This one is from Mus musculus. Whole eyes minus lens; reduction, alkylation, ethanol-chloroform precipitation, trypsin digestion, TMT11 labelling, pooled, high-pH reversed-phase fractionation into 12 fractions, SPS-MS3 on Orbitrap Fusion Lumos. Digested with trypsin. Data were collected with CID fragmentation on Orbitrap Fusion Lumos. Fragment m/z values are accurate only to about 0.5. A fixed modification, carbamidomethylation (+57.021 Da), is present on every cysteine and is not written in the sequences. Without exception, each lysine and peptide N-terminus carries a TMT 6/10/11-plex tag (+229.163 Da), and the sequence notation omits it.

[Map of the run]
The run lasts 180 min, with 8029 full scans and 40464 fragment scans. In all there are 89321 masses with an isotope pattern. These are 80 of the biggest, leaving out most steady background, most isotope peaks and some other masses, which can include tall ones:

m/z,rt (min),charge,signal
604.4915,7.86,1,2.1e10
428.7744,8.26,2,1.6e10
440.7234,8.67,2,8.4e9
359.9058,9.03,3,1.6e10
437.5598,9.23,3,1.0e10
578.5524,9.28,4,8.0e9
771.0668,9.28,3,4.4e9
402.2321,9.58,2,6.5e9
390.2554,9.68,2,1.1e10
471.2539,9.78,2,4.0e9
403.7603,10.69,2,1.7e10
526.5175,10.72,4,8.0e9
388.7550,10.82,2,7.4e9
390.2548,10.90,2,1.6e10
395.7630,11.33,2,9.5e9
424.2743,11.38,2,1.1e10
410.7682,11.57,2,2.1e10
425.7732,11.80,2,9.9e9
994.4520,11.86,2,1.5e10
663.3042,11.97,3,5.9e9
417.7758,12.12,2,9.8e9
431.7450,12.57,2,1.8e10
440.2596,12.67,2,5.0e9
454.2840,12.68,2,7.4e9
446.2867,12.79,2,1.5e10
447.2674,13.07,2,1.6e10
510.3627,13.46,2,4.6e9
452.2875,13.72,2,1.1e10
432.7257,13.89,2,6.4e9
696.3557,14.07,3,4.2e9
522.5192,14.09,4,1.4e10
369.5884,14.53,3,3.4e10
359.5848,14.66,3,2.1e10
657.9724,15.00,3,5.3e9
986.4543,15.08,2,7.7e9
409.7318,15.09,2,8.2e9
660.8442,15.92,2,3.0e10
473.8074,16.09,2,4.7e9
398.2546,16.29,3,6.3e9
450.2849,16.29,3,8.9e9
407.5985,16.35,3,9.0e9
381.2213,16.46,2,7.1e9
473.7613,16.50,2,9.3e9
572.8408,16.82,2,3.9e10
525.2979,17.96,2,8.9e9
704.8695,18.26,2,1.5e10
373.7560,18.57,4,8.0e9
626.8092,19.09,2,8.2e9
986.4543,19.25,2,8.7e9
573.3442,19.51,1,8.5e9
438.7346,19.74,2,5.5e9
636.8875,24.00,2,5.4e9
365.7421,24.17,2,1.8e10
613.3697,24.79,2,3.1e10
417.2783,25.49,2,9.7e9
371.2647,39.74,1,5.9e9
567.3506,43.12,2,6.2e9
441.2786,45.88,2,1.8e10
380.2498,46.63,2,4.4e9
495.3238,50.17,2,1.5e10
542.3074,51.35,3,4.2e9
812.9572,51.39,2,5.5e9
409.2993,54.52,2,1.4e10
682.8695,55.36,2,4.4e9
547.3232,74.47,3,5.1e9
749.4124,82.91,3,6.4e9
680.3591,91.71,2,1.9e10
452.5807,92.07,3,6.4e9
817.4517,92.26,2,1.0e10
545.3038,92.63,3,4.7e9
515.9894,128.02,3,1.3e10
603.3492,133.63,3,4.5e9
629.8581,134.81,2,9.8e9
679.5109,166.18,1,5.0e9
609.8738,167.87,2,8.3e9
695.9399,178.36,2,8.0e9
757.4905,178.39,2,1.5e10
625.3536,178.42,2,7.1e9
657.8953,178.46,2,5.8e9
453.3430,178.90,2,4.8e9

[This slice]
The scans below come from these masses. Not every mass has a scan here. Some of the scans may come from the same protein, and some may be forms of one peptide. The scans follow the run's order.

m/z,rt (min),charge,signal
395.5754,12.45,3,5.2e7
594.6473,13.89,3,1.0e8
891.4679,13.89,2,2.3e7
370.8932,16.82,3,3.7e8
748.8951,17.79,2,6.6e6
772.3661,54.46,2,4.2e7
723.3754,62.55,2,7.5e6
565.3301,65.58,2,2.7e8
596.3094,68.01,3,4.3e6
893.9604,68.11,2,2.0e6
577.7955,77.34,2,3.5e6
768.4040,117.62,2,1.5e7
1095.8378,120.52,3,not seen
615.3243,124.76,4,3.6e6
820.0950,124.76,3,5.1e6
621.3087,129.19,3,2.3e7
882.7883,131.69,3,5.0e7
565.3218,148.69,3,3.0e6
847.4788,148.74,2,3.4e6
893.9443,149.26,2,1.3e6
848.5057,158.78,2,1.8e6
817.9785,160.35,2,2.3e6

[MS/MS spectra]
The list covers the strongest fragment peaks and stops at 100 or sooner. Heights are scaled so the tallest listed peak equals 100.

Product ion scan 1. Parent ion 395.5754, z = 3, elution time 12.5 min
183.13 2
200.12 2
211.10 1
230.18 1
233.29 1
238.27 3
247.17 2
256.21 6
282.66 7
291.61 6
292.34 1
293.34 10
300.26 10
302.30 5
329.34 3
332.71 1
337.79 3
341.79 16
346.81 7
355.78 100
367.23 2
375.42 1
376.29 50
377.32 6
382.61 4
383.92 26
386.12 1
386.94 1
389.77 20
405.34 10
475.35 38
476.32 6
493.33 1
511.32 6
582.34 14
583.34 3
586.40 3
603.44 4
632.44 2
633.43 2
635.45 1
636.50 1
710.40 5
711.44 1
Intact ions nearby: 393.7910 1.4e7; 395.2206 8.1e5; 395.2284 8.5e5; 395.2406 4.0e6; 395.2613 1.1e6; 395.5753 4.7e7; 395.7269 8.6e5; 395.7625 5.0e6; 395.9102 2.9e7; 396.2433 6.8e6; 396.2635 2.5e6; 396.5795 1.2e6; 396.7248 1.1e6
Fragment assignments: 355.78 b5²⁺ | 376.29 y1 | 475.35 y2 | 389.77 precursor-H2O³⁺ | 582.34 b4 | 405.34 b6²⁺ | 346.81 b5-H2O²⁺ | 282.66 b4-H2O²⁺ | 291.61 b4²⁺ | 476.32 y2 isotope | 256.21 b3²⁺ | 377.32 y1 isotope | 511.32 b3 | 302.30 y3²⁺ | 710.40 b5 | 603.44 y3 | 337.79 y4²⁺ | 583.34 b4 isotope | 238.27 y2²⁺ | 586.40 y3-NH3 | 711.44 b5 isotope
Proposed peptide: HGSAQVK - confident, 98%
From: Hemoglobin subunit alpha (Hba, P01942) (or a close relative)

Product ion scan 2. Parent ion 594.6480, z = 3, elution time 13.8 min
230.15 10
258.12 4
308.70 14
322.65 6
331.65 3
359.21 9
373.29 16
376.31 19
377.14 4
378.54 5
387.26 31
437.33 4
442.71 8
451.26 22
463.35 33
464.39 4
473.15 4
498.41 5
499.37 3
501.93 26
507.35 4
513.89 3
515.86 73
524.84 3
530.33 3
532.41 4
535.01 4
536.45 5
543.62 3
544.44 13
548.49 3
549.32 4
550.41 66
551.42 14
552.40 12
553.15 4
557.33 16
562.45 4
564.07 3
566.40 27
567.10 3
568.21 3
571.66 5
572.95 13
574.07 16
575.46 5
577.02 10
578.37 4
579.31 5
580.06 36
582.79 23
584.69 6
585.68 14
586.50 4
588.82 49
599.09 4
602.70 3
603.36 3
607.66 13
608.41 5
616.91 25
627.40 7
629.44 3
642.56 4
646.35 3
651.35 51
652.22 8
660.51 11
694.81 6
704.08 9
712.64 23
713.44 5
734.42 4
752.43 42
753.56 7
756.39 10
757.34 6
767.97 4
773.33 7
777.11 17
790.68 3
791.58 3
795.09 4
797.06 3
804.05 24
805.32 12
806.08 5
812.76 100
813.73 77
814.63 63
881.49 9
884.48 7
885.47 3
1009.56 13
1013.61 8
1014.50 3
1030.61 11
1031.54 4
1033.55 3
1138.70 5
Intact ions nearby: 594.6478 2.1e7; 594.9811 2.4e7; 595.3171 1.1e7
Fragment assignments: 515.86 b6²⁺ | 550.41 y3 | 651.35 y4 | 588.82 precursor-H2O³⁺ | 752.43 y5 | 463.35 y2 | 387.26 b4²⁺ | 566.40 b7²⁺ | 616.91 b8²⁺ | 712.64 y10²⁺ | 451.26 b5²⁺ | 376.31 y1 | 557.33 b7-H2O²⁺ | 551.42 y3 isotope | 1009.56 y7 | 660.51 b9²⁺ | 1030.61 b6 | 756.39 b4-NH3 | 881.49 y6 | 359.21 b1 | 652.22 y4 isotope | 627.40 b3-NH3 | 753.56 y5 isotope | 773.33 b4 | 757.34 b4-NH3 isotope | 1138.70 y8 | 1031.54 b6 isotope | 464.39 y2 isotope | 377.14 y1 isotope
Proposed peptide: EREEQETTSSK - confident, 99%
From: Nucleoprotein TPR (Tpr, F6ZDS4)

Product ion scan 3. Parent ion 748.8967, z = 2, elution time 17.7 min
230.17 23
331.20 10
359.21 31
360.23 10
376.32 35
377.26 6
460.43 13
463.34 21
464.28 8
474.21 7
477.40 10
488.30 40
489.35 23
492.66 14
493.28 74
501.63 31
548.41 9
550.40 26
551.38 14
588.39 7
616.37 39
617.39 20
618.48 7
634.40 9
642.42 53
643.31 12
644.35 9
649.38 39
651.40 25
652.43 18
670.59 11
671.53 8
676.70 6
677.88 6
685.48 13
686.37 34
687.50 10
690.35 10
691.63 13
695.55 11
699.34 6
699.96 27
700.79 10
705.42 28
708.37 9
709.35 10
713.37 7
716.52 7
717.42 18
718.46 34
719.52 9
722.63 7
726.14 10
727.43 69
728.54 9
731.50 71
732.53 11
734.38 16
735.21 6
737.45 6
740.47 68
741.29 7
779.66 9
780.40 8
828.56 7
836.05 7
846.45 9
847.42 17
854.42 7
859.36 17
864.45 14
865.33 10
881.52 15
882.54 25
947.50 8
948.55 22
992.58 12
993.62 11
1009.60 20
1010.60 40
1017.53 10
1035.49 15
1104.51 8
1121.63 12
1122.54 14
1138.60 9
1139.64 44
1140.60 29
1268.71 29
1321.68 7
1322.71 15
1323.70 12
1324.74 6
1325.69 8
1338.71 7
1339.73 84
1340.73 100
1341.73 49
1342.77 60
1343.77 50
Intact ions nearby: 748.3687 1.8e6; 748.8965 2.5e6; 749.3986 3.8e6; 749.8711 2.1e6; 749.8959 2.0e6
Relative to scan 2, this peptide measures about 285.14 Da lighter. The peaks in common include scan 2's b1, y1, y2, y3, y4, y6, y7 and y8. Moved by the same mass: that scan's b4 to 488.30 (b2 here).
Fragment assignments: 727.43 b4-H2O | 488.30 b2 | 616.37 b3 | 376.32 y1 | 359.21 b1 | 550.40 y3 | 651.40 y4 | 463.34 y2 | 1009.60 y7 | 617.39 b3 isotope | 717.42 a4 | 881.52 y6 | 864.45 y6-NH3 | 992.58 y7-NH3 | 1121.63 b8 or y8-NH3 | 360.23 b1 isotope | 331.20 a1 | 1017.53 b7-NH3 | 1138.60 y8 | 846.45 b5 | 728.54 b4-H2O isotope | 634.40 y4-NH3 | 464.28 y2 isotope | 1104.51 b8-NH3 | 947.50 b6 | 588.39 a3 | 828.56 b5-H2O | 377.26 y1 isotope
Proposed peptide: EEQETTSSK - probable, 95%
From: Nucleoprotein TPR (Tpr, F6ZDS4)

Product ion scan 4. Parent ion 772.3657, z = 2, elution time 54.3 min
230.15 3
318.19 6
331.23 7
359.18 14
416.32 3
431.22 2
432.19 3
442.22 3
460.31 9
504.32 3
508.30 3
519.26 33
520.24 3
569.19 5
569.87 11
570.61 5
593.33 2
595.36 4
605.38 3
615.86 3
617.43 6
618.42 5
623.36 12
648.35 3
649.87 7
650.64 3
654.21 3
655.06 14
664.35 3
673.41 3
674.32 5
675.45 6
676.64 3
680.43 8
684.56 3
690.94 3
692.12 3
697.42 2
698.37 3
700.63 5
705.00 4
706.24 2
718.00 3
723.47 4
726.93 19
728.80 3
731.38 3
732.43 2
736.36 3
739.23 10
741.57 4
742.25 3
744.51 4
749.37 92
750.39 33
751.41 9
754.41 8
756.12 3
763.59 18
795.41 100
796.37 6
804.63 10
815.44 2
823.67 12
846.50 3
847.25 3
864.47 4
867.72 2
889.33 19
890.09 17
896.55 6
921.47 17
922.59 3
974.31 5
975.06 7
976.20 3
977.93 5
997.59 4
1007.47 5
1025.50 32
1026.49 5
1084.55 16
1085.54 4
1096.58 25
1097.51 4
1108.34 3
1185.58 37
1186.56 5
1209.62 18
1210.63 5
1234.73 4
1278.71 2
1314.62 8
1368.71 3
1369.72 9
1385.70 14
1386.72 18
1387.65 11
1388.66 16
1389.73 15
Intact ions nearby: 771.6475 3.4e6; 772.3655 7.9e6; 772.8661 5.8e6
Fragment assignments: 795.41 b5 | 749.37 y6 | 1185.58 y10 | 750.39 y6 isotope | 519.26 y4 | 1025.50 b7 | 1096.58 b8 | 763.59 precursor-H2O²⁺ | 1209.62 b9 | 921.47 y8 | 1084.55 y9 | 359.18 b1 | 623.36 b3 | 460.31 b2 | 1369.72 b10 | 680.43 b4 | 331.23 a1 | 318.19 y2-NH3 | 796.37 b5 isotope | 896.55 b6 | 1210.63 b9 isotope | 1007.47 b7-H2O | 1186.56 y10 isotope | 1026.49 b7 isotope | 864.47 y7 | 1097.51 b8 isotope | 595.36 a3 | 1085.54 y9 isotope | 520.24 y4 isotope | 846.50 y7-H2O | 648.35 y5 | 922.59 y8 isotope | 605.38 b3-H2O | 731.38 y6-H2O | 442.22 b2-H2O | 593.33 y10²⁺ | 431.22 y3-NH3
Proposed peptide: ETYGDTEAICR - confident, 99%
From: Plasma membrane calcium-transporting ATPase 2 (Atp2b2, Q9R0K7)

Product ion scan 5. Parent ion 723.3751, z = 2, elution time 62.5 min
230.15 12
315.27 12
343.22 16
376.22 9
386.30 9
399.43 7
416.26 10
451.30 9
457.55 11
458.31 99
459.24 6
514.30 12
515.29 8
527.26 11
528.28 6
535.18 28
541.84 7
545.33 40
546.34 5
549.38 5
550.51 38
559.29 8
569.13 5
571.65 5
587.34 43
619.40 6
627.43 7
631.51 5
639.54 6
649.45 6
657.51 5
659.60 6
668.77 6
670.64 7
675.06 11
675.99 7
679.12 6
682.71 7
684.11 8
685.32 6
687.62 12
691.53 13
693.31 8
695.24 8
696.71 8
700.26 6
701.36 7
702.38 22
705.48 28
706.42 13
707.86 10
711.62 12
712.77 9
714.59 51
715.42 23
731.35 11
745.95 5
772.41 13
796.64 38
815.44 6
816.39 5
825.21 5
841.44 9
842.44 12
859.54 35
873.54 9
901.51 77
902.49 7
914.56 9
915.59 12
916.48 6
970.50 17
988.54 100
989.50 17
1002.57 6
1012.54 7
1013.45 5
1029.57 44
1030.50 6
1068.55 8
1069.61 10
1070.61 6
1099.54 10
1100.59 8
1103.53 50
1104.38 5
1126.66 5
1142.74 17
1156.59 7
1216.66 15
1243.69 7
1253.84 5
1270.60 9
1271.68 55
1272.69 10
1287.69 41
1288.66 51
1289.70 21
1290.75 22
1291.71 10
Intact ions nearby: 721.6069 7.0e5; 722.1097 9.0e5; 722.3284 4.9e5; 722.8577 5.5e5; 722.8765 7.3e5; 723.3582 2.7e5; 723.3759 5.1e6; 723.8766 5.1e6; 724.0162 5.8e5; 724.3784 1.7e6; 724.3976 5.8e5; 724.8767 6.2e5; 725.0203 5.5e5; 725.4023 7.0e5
Fragment assignments: 988.54 y8 | 458.31 b2 | 901.51 b6 | 1271.68 b9 | 714.59 precursor-H2O²⁺ | 1103.53 y9 | 1029.57 b7 | 587.34 b3 | 545.33 y4 | 859.54 y7 | 715.42 b4 | 1142.74 b8 | 989.50 y8 isotope | 970.50 y8-H2O | 343.22 b1 | 772.41 b5 | 842.44 y7-NH3 | 315.27 a1 | 527.26 y4-H2O | 731.35 y6 | 1272.69 b9 isotope | 841.44 y7-H2O | 873.54 a6 | 559.29 a3 | 1243.69 a9 | 902.49 b6 isotope | 1012.54 b7-NH3 | 1030.50 b7 isotope | 459.24 b2 isotope | 1013.45 b7-NH3 isotope | 546.34 y4 isotope | 1104.38 y9 isotope
Proposed peptide: LDEQGEQLER - confident, 99%
From: Synaptosomal-associated protein 25 (Snap25, P60879)

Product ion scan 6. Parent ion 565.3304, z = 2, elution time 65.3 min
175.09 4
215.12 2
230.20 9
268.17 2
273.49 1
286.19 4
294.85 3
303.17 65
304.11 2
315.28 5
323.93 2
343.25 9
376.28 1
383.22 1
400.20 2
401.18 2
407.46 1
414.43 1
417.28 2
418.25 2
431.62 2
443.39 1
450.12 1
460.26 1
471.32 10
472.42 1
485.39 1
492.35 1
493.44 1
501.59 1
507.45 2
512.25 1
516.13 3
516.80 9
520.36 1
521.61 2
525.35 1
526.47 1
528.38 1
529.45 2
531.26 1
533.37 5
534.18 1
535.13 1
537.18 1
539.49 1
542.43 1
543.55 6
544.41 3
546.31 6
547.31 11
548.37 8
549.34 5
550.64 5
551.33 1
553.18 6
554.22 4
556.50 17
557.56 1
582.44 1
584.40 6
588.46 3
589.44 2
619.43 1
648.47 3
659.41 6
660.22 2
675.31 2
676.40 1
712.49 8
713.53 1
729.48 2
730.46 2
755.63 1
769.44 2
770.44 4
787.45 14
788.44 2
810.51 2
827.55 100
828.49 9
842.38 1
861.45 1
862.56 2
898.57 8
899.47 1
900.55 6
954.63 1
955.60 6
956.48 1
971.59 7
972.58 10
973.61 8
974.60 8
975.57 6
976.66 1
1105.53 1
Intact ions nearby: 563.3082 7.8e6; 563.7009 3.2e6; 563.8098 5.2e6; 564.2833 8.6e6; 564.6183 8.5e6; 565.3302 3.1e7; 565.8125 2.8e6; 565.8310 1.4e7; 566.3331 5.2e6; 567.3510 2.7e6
Fragment assignments: 827.55 b5 | 303.17 y3 | 787.45 y7 | 471.32 b2 | 343.25 b1 | 828.49 b5 isotope | 898.57 b6 | 712.49 b4 | 584.40 b3 | 955.60 b7 | 546.31 y5 | 659.41 y6 | 315.28 a1 | 770.44 y7-NH3 | 175.09 y1 | 286.19 y3-NH3 | 215.12 y2-NH3 | 769.44 y7-H2O | 401.18 y4-NH3 | 788.44 y7 isotope | 418.25 y4 | 660.22 y6 isotope | 713.53 b4 isotope | 472.42 b2 isotope | 899.47 b6 isotope | 956.48 b7 isotope
Proposed peptide: IQLQDAGR - confident, 99%
From: Mitochondrial glutamate carrier 1 (Slc25a22, Q9D6M3) (or a close relative)

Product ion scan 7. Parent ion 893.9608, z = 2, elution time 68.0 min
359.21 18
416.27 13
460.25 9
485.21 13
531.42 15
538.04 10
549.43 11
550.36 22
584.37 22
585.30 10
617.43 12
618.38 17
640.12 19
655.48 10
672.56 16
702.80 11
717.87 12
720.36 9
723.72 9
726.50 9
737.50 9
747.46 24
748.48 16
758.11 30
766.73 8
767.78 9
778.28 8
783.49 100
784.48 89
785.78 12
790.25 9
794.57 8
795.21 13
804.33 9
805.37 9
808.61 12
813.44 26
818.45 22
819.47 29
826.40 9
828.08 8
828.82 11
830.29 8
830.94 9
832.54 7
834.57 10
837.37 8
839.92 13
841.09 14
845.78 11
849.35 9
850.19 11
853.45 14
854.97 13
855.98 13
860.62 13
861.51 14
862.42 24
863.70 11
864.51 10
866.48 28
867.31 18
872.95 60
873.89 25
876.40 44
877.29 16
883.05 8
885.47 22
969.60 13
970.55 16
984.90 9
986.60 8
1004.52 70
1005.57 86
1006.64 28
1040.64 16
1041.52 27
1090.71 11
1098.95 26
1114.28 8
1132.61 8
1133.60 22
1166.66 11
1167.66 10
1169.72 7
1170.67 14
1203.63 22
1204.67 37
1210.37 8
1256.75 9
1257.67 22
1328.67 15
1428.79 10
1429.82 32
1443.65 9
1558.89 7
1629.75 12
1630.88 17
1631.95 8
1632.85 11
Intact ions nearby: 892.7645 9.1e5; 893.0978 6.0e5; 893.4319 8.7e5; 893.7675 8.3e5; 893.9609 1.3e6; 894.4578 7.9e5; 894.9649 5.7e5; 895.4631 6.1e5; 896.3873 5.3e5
Fragment assignments: 783.49 y9 | 1004.52 b8 | 747.46 b5 | 818.45 b6 | 1203.63 b11 | 584.37 y6 | 359.21 b1 | 618.38 b4 | 1040.64 y12 | 531.42 b3 | 861.51 a7 | 416.27 y4 | 969.60 y11 | 585.30 y6 isotope | 1428.79 y16 | 655.48 y7 | 1256.75 y14 | 726.50 y8 | 460.25 b2 | 986.60 b8-H2O | 1132.61 b10 | 1169.72 y13
Proposed peptide: ETASEAADGAAPAAGLR - confident, 99%
From: Nucleoprotein TPR (Tpr, F6ZDS4)

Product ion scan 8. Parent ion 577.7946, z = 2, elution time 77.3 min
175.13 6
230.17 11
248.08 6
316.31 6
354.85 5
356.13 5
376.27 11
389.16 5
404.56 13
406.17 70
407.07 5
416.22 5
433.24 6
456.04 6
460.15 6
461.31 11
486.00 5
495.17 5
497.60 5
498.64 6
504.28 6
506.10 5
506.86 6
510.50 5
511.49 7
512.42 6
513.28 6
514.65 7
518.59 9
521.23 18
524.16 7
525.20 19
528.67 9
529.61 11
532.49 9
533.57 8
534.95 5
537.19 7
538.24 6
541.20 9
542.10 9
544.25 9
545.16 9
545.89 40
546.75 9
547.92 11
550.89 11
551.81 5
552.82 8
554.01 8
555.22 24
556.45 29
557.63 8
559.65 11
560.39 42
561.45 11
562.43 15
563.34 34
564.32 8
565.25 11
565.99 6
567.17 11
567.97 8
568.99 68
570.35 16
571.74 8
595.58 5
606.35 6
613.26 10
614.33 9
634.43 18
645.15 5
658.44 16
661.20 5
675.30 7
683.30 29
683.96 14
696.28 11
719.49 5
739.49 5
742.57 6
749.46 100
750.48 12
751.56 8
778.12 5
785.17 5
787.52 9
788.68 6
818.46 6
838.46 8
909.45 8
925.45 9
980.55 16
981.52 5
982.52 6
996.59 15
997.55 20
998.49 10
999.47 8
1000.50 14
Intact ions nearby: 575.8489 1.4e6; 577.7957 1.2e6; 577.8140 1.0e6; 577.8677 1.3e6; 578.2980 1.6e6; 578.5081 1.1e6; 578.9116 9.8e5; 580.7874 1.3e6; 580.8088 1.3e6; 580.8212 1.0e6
Fragment assignments: 749.46 b5 | 406.17 y3 | 568.99 precursor-H2O²⁺ | 634.43 b4 or y5 | 521.23 y4 | 980.55 b7 | 750.48 b5 isotope | 909.45 b6 | 838.46 y7 | 175.13 y1 | 389.16 y3-NH3 | 981.52 b7 isotope | 407.07 y3 isotope
Proposed peptide: SGFLDCAR - probable, 95%
From: Mitochondrial glutamate carrier 1 (Slc25a22, Q9D6M3)

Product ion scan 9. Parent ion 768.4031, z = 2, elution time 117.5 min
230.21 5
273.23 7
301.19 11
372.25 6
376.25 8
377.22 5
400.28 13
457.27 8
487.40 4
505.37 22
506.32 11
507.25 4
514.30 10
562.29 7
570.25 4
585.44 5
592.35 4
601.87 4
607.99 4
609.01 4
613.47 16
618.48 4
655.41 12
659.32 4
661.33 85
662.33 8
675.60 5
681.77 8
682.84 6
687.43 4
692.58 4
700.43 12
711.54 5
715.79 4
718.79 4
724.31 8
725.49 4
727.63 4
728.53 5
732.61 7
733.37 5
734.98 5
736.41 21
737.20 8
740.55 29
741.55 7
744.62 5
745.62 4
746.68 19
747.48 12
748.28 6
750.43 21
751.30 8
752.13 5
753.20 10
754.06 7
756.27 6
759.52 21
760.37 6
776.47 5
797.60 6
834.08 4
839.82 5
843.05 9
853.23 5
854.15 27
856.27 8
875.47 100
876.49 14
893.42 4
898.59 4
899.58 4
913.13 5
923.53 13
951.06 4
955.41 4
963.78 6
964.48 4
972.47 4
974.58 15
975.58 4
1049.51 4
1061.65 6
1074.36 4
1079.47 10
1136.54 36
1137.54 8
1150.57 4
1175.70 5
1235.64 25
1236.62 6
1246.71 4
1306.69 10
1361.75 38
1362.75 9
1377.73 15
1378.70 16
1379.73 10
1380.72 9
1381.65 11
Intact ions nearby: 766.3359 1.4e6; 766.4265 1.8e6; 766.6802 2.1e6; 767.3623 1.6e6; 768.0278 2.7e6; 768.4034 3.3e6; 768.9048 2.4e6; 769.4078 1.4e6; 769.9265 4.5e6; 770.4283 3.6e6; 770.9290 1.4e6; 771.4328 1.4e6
Fragment assignments: 875.47 b7 | 661.33 y6 | 1361.75 b12 | 1136.54 y11 | 1235.64 y12 | 759.52 precursor-H2O²⁺ | 613.47 b5 | 974.58 b8 | 876.49 b7 isotope | 400.28 b2 | 923.53 y8 | 301.19 b1 | 1079.47 y10 | 514.30 b4 | 1362.75 b12 isotope | 457.27 b3 | 662.33 y6 isotope | 1137.54 y11 isotope | 562.29 y5 | 1061.65 b9 | 1236.62 y12 isotope | 372.25 a2 | 1175.70 b10 | 585.44 a5 | 776.47 y7 | 1246.71 b11 | 975.58 b8 isotope
Proposed peptide: AVGGVFDVSNADR - confident, 99%
From: Creatine kinase B-type (Ckb, Q04447)

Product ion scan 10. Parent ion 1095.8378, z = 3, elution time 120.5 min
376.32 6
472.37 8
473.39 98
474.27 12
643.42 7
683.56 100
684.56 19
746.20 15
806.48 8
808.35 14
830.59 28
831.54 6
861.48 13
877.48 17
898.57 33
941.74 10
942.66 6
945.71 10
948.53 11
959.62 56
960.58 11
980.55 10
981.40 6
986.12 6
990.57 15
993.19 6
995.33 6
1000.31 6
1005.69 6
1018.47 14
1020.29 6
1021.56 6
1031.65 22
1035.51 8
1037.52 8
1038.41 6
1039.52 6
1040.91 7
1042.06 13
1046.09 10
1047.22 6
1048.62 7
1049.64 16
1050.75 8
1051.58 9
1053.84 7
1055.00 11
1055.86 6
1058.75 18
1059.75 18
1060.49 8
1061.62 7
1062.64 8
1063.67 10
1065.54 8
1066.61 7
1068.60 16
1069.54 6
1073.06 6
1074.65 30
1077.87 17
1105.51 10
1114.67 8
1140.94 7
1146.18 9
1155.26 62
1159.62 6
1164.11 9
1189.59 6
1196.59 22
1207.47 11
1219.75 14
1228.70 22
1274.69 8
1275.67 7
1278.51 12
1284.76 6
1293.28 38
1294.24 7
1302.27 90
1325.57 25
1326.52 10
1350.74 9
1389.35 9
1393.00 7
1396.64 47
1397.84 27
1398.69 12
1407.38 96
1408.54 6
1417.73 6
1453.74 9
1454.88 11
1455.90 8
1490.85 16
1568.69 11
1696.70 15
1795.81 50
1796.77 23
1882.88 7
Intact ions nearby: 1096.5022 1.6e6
Fragment assignments: 683.56 y4 | 473.39 y2 | 1407.38 b23²⁺ | 1302.27 b21²⁺ | 1155.26 b19-H2O²⁺ | 959.62 y6 | 1795.81 b14 | 1396.64 b10 | 1293.28 b21-H2O²⁺ | 898.57 b14²⁺ | 830.59 y5 | 1397.84 b10 isotope | 1325.57 b9 | 1796.77 b14 isotope | 1196.59 b8 | 1228.70 b20²⁺ | 684.56 y4 isotope | 1058.75 y7 | 1049.64 b7 | 1490.85 y11 | 746.20 y11²⁺ | 1696.70 b13 | 1219.75 b20-H2O²⁺ | 861.48 b5 | 474.27 y2 isotope | 1055.00 b17-H2O²⁺ | 948.53 b6 | 960.58 y6 isotope | 1568.69 b12 | 1326.52 b9 isotope | 1105.51 b18-H2O²⁺ | 945.71 y15²⁺ | 1350.74 b22²⁺ | 1164.11 b19²⁺ | 1453.74 b11 | 1050.75 b7 isotope | 1274.69 y9 | 1114.67 b18²⁺ | 1882.88 b15 | 1275.67 y9 isotope | 376.32 y1 | 831.54 y5 isotope | 1021.56 a7 | 1159.62 y8
Proposed peptide: EEEEDSTM[+15.9949]EAGDQVSEDTVEM[+15.9949]PLPK - confident, 99%
From: Nucleoprotein TPR (Tpr, F6ZDS4)

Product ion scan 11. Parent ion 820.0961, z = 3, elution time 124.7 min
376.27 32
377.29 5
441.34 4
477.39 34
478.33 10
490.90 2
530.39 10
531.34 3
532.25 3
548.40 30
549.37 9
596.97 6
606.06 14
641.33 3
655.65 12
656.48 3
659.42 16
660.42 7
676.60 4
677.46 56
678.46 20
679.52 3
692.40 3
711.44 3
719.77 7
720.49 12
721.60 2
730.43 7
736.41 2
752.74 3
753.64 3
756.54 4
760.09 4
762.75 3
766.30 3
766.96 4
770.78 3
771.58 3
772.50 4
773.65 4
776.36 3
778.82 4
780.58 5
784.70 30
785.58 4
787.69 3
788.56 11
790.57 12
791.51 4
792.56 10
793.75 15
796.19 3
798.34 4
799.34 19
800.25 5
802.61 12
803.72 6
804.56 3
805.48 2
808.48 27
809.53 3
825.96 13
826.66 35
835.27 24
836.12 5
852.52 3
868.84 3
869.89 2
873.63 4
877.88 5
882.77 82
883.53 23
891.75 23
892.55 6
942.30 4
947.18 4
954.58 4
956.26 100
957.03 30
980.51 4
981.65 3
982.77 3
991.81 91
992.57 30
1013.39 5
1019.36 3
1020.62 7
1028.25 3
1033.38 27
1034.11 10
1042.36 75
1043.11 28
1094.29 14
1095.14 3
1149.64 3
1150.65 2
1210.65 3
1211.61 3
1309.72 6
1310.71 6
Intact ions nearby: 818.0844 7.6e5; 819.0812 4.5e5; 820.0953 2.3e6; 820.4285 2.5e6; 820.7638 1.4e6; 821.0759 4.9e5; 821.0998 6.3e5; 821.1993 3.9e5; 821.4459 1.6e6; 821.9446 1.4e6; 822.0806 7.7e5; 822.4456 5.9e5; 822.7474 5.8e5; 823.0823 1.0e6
Fragment assignments: 956.26 b14²⁺ | 991.81 b15²⁺ | 1042.36 b16²⁺ | 677.46 y4 | 477.39 y2 | 376.27 y1 | 784.70 b11²⁺ | 548.40 y3 | 835.27 b12²⁺ | 891.75 b13²⁺ or y6 | 678.46 y4 isotope | 659.42 y4-H2O | 606.06 b8²⁺ | 825.96 b12-H2O²⁺ | 655.65 b9²⁺ | 790.57 y5 | 530.39 y3-H2O | 478.33 y2 isotope | 549.37 y3 isotope | 1020.62 y7 | 1309.72 b9 | 1310.71 b9 isotope | 377.29 y1 isotope | 791.51 y5 isotope | 772.50 y5-H2O | 980.51 b6 | 1210.65 b8 | 1149.64 y8 | 852.52 b5 | 1150.65 y8 isotope
Proposed peptide: HVQEEQTEVEETIEATK - confident, 99%
From: Neurofilament light polypeptide (Nefl, P08551)

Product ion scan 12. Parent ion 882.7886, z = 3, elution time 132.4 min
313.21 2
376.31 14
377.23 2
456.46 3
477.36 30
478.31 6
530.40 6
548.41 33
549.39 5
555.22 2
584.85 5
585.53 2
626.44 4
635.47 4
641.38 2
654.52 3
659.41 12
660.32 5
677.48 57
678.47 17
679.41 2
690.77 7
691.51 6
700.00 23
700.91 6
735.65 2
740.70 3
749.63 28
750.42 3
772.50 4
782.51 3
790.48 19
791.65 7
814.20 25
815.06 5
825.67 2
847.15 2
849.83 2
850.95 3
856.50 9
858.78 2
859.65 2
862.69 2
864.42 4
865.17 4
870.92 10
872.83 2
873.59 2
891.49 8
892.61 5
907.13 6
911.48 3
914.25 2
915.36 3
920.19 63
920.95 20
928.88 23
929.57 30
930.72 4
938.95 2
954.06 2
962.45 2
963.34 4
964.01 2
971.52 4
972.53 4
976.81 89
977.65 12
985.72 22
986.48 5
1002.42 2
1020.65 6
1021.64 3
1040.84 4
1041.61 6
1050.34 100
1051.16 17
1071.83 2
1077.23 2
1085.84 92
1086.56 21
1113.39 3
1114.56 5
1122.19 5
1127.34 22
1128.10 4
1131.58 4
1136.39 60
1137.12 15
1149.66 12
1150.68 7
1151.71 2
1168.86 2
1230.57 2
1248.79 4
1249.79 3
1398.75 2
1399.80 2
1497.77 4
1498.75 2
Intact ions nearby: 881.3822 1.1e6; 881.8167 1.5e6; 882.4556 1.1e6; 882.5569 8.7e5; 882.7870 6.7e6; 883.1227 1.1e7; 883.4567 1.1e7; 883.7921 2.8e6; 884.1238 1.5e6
Relative to scan 11, this peptide measures about 188.08 Da heavier. The peaks in common include that scan's y1, y2, y3, y4, y5, y7 and y8. Moved by the same mass, divided by the ion's charge: scan 11's b8 to 1398.75 (b10 here), b8²⁺ to 700.00 (b10²⁺ here), b9 to 1497.77 (b11 here), b9²⁺ to 749.63 (b11²⁺ here), b12²⁺ to 928.88 (b14²⁺ here).
Fragment assignments: 1050.34 b16²⁺ | 1085.84 b17²⁺ | 920.19 b14-H2O²⁺ | 1136.39 b18²⁺ | 677.48 y4 | 548.41 y3 | 477.36 y2 | 749.63 b11²⁺ | 814.20 b12²⁺ | 700.00 b10²⁺ | 928.88 b14²⁺ | 1127.34 b18-H2O²⁺ | 985.72 b15²⁺ | 790.48 y5 | 678.47 y4 isotope | 376.31 y1 | 1149.66 y8 | 659.41 y4-H2O | 891.49 y6 | 791.65 y5 isotope | 530.40 y3-H2O | 478.31 y2 isotope | 1020.65 y7 | 549.39 y3 isotope | 892.61 y6 isotope | 660.32 y4-H2O isotope | 584.85 b8²⁺ | 1497.77 b11 | 1248.79 y9 | 635.47 b9²⁺ | 772.50 y5-H2O | 782.51 b5 | 1021.64 y7 isotope | 1249.79 y9 isotope | 654.52 b4 | 911.48 b6 | 377.23 y1 isotope | 1498.75 b11 isotope | 1398.75 b10
Proposed peptide: TSHVQEEQTEVEETIEATK - confident, 99%
From: Neurofilament light polypeptide (Nefl, P08551)

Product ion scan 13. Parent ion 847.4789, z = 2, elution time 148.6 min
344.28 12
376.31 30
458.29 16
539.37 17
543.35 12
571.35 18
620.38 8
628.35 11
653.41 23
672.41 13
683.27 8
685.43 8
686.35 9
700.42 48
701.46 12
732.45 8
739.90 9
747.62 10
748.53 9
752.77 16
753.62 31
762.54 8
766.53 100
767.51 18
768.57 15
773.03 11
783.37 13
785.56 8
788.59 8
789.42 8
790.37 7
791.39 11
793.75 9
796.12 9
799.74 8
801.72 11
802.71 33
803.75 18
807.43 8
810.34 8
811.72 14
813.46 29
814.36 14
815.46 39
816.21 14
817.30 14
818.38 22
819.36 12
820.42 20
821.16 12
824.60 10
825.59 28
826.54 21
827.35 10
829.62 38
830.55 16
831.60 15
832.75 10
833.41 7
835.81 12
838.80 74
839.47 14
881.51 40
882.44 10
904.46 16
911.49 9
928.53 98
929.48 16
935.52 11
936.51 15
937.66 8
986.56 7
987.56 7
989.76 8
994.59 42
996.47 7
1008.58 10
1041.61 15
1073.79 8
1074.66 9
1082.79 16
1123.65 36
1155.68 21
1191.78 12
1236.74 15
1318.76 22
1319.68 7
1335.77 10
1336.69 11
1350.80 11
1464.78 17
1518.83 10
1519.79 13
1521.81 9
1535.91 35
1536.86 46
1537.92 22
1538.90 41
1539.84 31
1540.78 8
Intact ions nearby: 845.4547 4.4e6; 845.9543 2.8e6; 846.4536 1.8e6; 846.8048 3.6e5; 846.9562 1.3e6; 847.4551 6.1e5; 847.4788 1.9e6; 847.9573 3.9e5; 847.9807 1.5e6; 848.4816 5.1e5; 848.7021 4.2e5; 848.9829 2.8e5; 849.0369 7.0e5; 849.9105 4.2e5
Fragment assignments: 766.53 y4 | 928.53 b6 | 838.80 precursor-H2O²⁺ | 700.42 b4 | 994.59 y6 | 881.51 y5 | 1123.65 y7 | 376.31 y1 | 813.46 b5 | 653.41 y3 | 1318.76 b9 | 1155.68 b8 | 767.51 y4 isotope | 571.35 b3 | 539.37 y2 | 458.29 b2 | 929.48 b6 isotope | 1236.74 y8 | 1041.61 b7 | 814.36 b5 isotope | 672.41 a4 | 543.35 a3 | 344.28 b1 | 701.46 b4 isotope | 1350.80 y9 | 882.44 y5 isotope | 911.49 b6-NH3 | 683.27 b4-NH3 | 1319.68 b9 isotope
Proposed peptide: NNLEIDLNYK - confident, 99%
From: Rho-associated protein kinase 1 (Rock1, P70335)

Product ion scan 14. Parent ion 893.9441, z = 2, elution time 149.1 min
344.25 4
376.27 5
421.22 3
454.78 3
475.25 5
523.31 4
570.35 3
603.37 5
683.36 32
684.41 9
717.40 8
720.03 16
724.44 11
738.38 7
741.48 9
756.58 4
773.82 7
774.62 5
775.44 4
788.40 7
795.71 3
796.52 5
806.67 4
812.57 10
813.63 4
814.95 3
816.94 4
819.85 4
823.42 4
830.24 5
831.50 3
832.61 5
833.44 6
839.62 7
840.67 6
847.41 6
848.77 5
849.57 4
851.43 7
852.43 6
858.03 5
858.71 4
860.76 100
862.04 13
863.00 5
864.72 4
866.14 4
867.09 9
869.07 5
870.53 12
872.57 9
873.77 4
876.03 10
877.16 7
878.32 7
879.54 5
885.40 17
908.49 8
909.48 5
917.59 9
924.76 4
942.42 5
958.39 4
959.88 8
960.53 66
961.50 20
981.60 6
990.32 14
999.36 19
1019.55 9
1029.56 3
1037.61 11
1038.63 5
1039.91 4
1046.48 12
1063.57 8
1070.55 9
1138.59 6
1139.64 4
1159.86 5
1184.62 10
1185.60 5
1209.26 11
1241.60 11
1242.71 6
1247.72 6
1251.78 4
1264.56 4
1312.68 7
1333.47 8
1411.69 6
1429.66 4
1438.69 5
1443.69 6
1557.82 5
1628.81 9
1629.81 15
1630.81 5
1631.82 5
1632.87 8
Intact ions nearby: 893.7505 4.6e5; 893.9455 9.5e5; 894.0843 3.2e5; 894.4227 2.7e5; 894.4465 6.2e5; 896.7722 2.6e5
Fragment assignments: 870.53 y4 | 1046.48 b7 | 724.44 y3-NH3 | 1184.62 y7 | 1070.55 y6 | 917.59 b6 | 741.48 y3 | 717.40 b4 | 1312.68 y8 | 788.40 b5 | 981.60 y5-H2O | 1411.69 b9 | 1443.69 y9 | 376.27 y1 | 475.25 b2 | 1185.60 y7 isotope | 603.37 b3 | 344.25 b1 | 523.31 y2 | 1264.56 b8 | 1029.56 b7-NH3
Proposed peptide: NMQNAEEW[+31.9898]FK - probable, 90%
From: Neurofilament light polypeptide (Nefl, P08551)

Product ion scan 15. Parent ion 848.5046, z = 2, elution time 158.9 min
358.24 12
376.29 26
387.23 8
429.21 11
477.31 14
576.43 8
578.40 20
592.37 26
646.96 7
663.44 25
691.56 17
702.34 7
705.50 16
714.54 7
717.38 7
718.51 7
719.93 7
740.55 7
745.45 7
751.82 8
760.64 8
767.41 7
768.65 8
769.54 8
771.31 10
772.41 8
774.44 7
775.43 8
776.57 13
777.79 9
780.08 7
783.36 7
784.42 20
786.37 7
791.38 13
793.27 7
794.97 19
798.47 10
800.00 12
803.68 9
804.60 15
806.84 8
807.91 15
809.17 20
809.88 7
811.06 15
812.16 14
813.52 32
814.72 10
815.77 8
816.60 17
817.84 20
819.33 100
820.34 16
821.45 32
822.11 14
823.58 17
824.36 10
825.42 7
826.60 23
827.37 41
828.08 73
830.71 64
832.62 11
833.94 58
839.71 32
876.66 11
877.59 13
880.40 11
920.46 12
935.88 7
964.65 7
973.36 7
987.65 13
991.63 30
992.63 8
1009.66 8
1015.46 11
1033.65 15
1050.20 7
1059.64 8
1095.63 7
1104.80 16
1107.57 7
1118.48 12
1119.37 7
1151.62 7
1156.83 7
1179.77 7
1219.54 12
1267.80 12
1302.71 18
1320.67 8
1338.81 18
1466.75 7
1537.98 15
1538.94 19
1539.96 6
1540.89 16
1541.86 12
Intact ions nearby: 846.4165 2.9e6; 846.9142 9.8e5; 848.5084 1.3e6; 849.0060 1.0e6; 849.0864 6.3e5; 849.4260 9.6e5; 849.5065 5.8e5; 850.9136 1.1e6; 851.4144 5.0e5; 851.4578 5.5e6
Fragment assignments: 819.33 b5 | 839.71 precursor-H2O²⁺ | 991.63 y7 | 376.29 y1 | 592.37 b3 | 663.44 y4 | 1338.81 y10 | 1302.71 b10-H2O | 705.50 b4 | 1104.80 y8 | 820.34 b5 isotope | 1033.65 b7 | 877.59 y6 | 776.57 y5 | 920.46 b6 | 358.24 b1 | 1267.80 y9 | 429.21 b2 | 1320.67 b10 | 576.43 y3 | 992.63 y7 isotope | 1179.77 a9
Proposed peptide: QAYLNTISSLK - confident, 99%
From: A-kinase anchor protein 9 (Akap9, Q70FJ1)

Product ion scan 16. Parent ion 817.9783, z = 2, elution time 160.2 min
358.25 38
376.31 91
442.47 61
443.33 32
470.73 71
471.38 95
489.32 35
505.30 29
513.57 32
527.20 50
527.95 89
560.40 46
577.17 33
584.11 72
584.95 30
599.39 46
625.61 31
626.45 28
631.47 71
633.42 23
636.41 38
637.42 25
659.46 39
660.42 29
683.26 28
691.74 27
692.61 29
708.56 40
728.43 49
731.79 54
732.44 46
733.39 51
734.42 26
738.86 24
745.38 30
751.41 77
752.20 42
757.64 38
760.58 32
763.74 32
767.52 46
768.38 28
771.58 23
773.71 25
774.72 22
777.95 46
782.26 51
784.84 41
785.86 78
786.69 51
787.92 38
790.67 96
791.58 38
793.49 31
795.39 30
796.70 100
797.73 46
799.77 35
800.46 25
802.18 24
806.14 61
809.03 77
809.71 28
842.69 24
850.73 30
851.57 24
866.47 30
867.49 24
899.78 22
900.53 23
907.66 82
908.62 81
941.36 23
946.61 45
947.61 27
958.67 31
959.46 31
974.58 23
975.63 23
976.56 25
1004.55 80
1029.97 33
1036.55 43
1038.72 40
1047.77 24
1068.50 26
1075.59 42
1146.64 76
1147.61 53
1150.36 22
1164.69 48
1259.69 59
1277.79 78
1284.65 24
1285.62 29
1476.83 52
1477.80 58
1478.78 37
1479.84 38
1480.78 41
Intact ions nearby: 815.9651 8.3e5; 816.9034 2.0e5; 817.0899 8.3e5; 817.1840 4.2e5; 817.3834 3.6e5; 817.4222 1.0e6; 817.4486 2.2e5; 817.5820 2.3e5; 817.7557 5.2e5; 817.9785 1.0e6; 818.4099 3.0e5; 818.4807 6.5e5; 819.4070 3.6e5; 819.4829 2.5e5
Fragment assignments: 471.38 b2 | 376.31 y1 | 907.66 y6 | 1004.55 b6 | 1277.79 y9 | 809.03 precursor-H2O²⁺ | 1146.64 b8 | 631.47 y4 | 1259.69 b9 | 1147.61 b8 isotope | 728.43 b4 | 1164.69 y8 | 599.39 b3 | 560.40 y3 | 1036.55 y7 | 1075.59 b7 | 358.25 b1 | 489.32 y2 | 760.58 y5 | 976.56 a6
Proposed peptide: QLQEFEAAIK - confident, 99%
From: A-kinase anchor protein 9 (Akap9, Q70FJ1)

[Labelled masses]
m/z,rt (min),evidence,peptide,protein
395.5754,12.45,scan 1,HGSAQVK,Hba (or a close relative)
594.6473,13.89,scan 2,EREEQETTSSK,Tpr
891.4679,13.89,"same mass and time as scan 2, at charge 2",EREEQETTSSK,Tpr
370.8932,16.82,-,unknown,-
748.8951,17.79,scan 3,EEQETTSSK,Tpr
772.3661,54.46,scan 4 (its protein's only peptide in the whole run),ETYGDTEAICR,Atp2b2 (rests on one peptide)
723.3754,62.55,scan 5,LDEQGEQLER,Snap25
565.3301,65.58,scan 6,IQLQDAGR,Slc25a22 (or a close relative)
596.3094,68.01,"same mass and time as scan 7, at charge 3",ETASEAADGAAPAAGLR,Tpr
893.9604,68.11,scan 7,ETASEAADGAAPAAGLR,Tpr
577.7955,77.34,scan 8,SGFLDCAR,Slc25a22
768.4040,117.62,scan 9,AVGGVFDVSNADR,Ckb
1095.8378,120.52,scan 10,EEEEDSTM[+15.9949]EAGDQVSEDTVEM[+15.9949]PLPK,Tpr
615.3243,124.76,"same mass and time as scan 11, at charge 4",HVQEEQTEVEETIEATK,Nefl
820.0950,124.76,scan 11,HVQEEQTEVEETIEATK,Nefl
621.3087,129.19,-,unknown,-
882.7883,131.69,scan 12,TSHVQEEQTEVEETIEATK,Nefl
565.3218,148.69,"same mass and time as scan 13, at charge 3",NNLEIDLNYK,Rock1
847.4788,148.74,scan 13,NNLEIDLNYK,Rock1
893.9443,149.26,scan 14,NMQNAEEW[+31.9898]FK,Nefl
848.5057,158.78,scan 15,QAYLNTISSLK,Akap9
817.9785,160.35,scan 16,QLQEFEAAIK,Akap9

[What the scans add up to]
- Scans 2, 3, 7 and 10: 4 peptides of Nucleoprotein TPR (Tpr, F6ZDS4). These scans cover residues 37-53, 639-649 and 1903-1927 of its 2431 residues.
- Scans 6 and 8: 2 peptides of Mitochondrial glutamate carrier 1 (Slc25a22, Q9D6M3). These scans cover residues 129-136 and 266-273 of its 323 residues. 1 of the peptides could also come from a close relative.
- Scans 11, 12 and 14: 3 peptides of Neurofilament light polypeptide (Nefl, P08551). These scans cover residues 273-282 and 445-463 of its 543 residues.
- Scans 15 and 16: 2 peptides of A-kinase anchor protein 9 (Akap9, Q70FJ1). These scans cover residues 178-187 and 2882-2892 of its 3797 residues.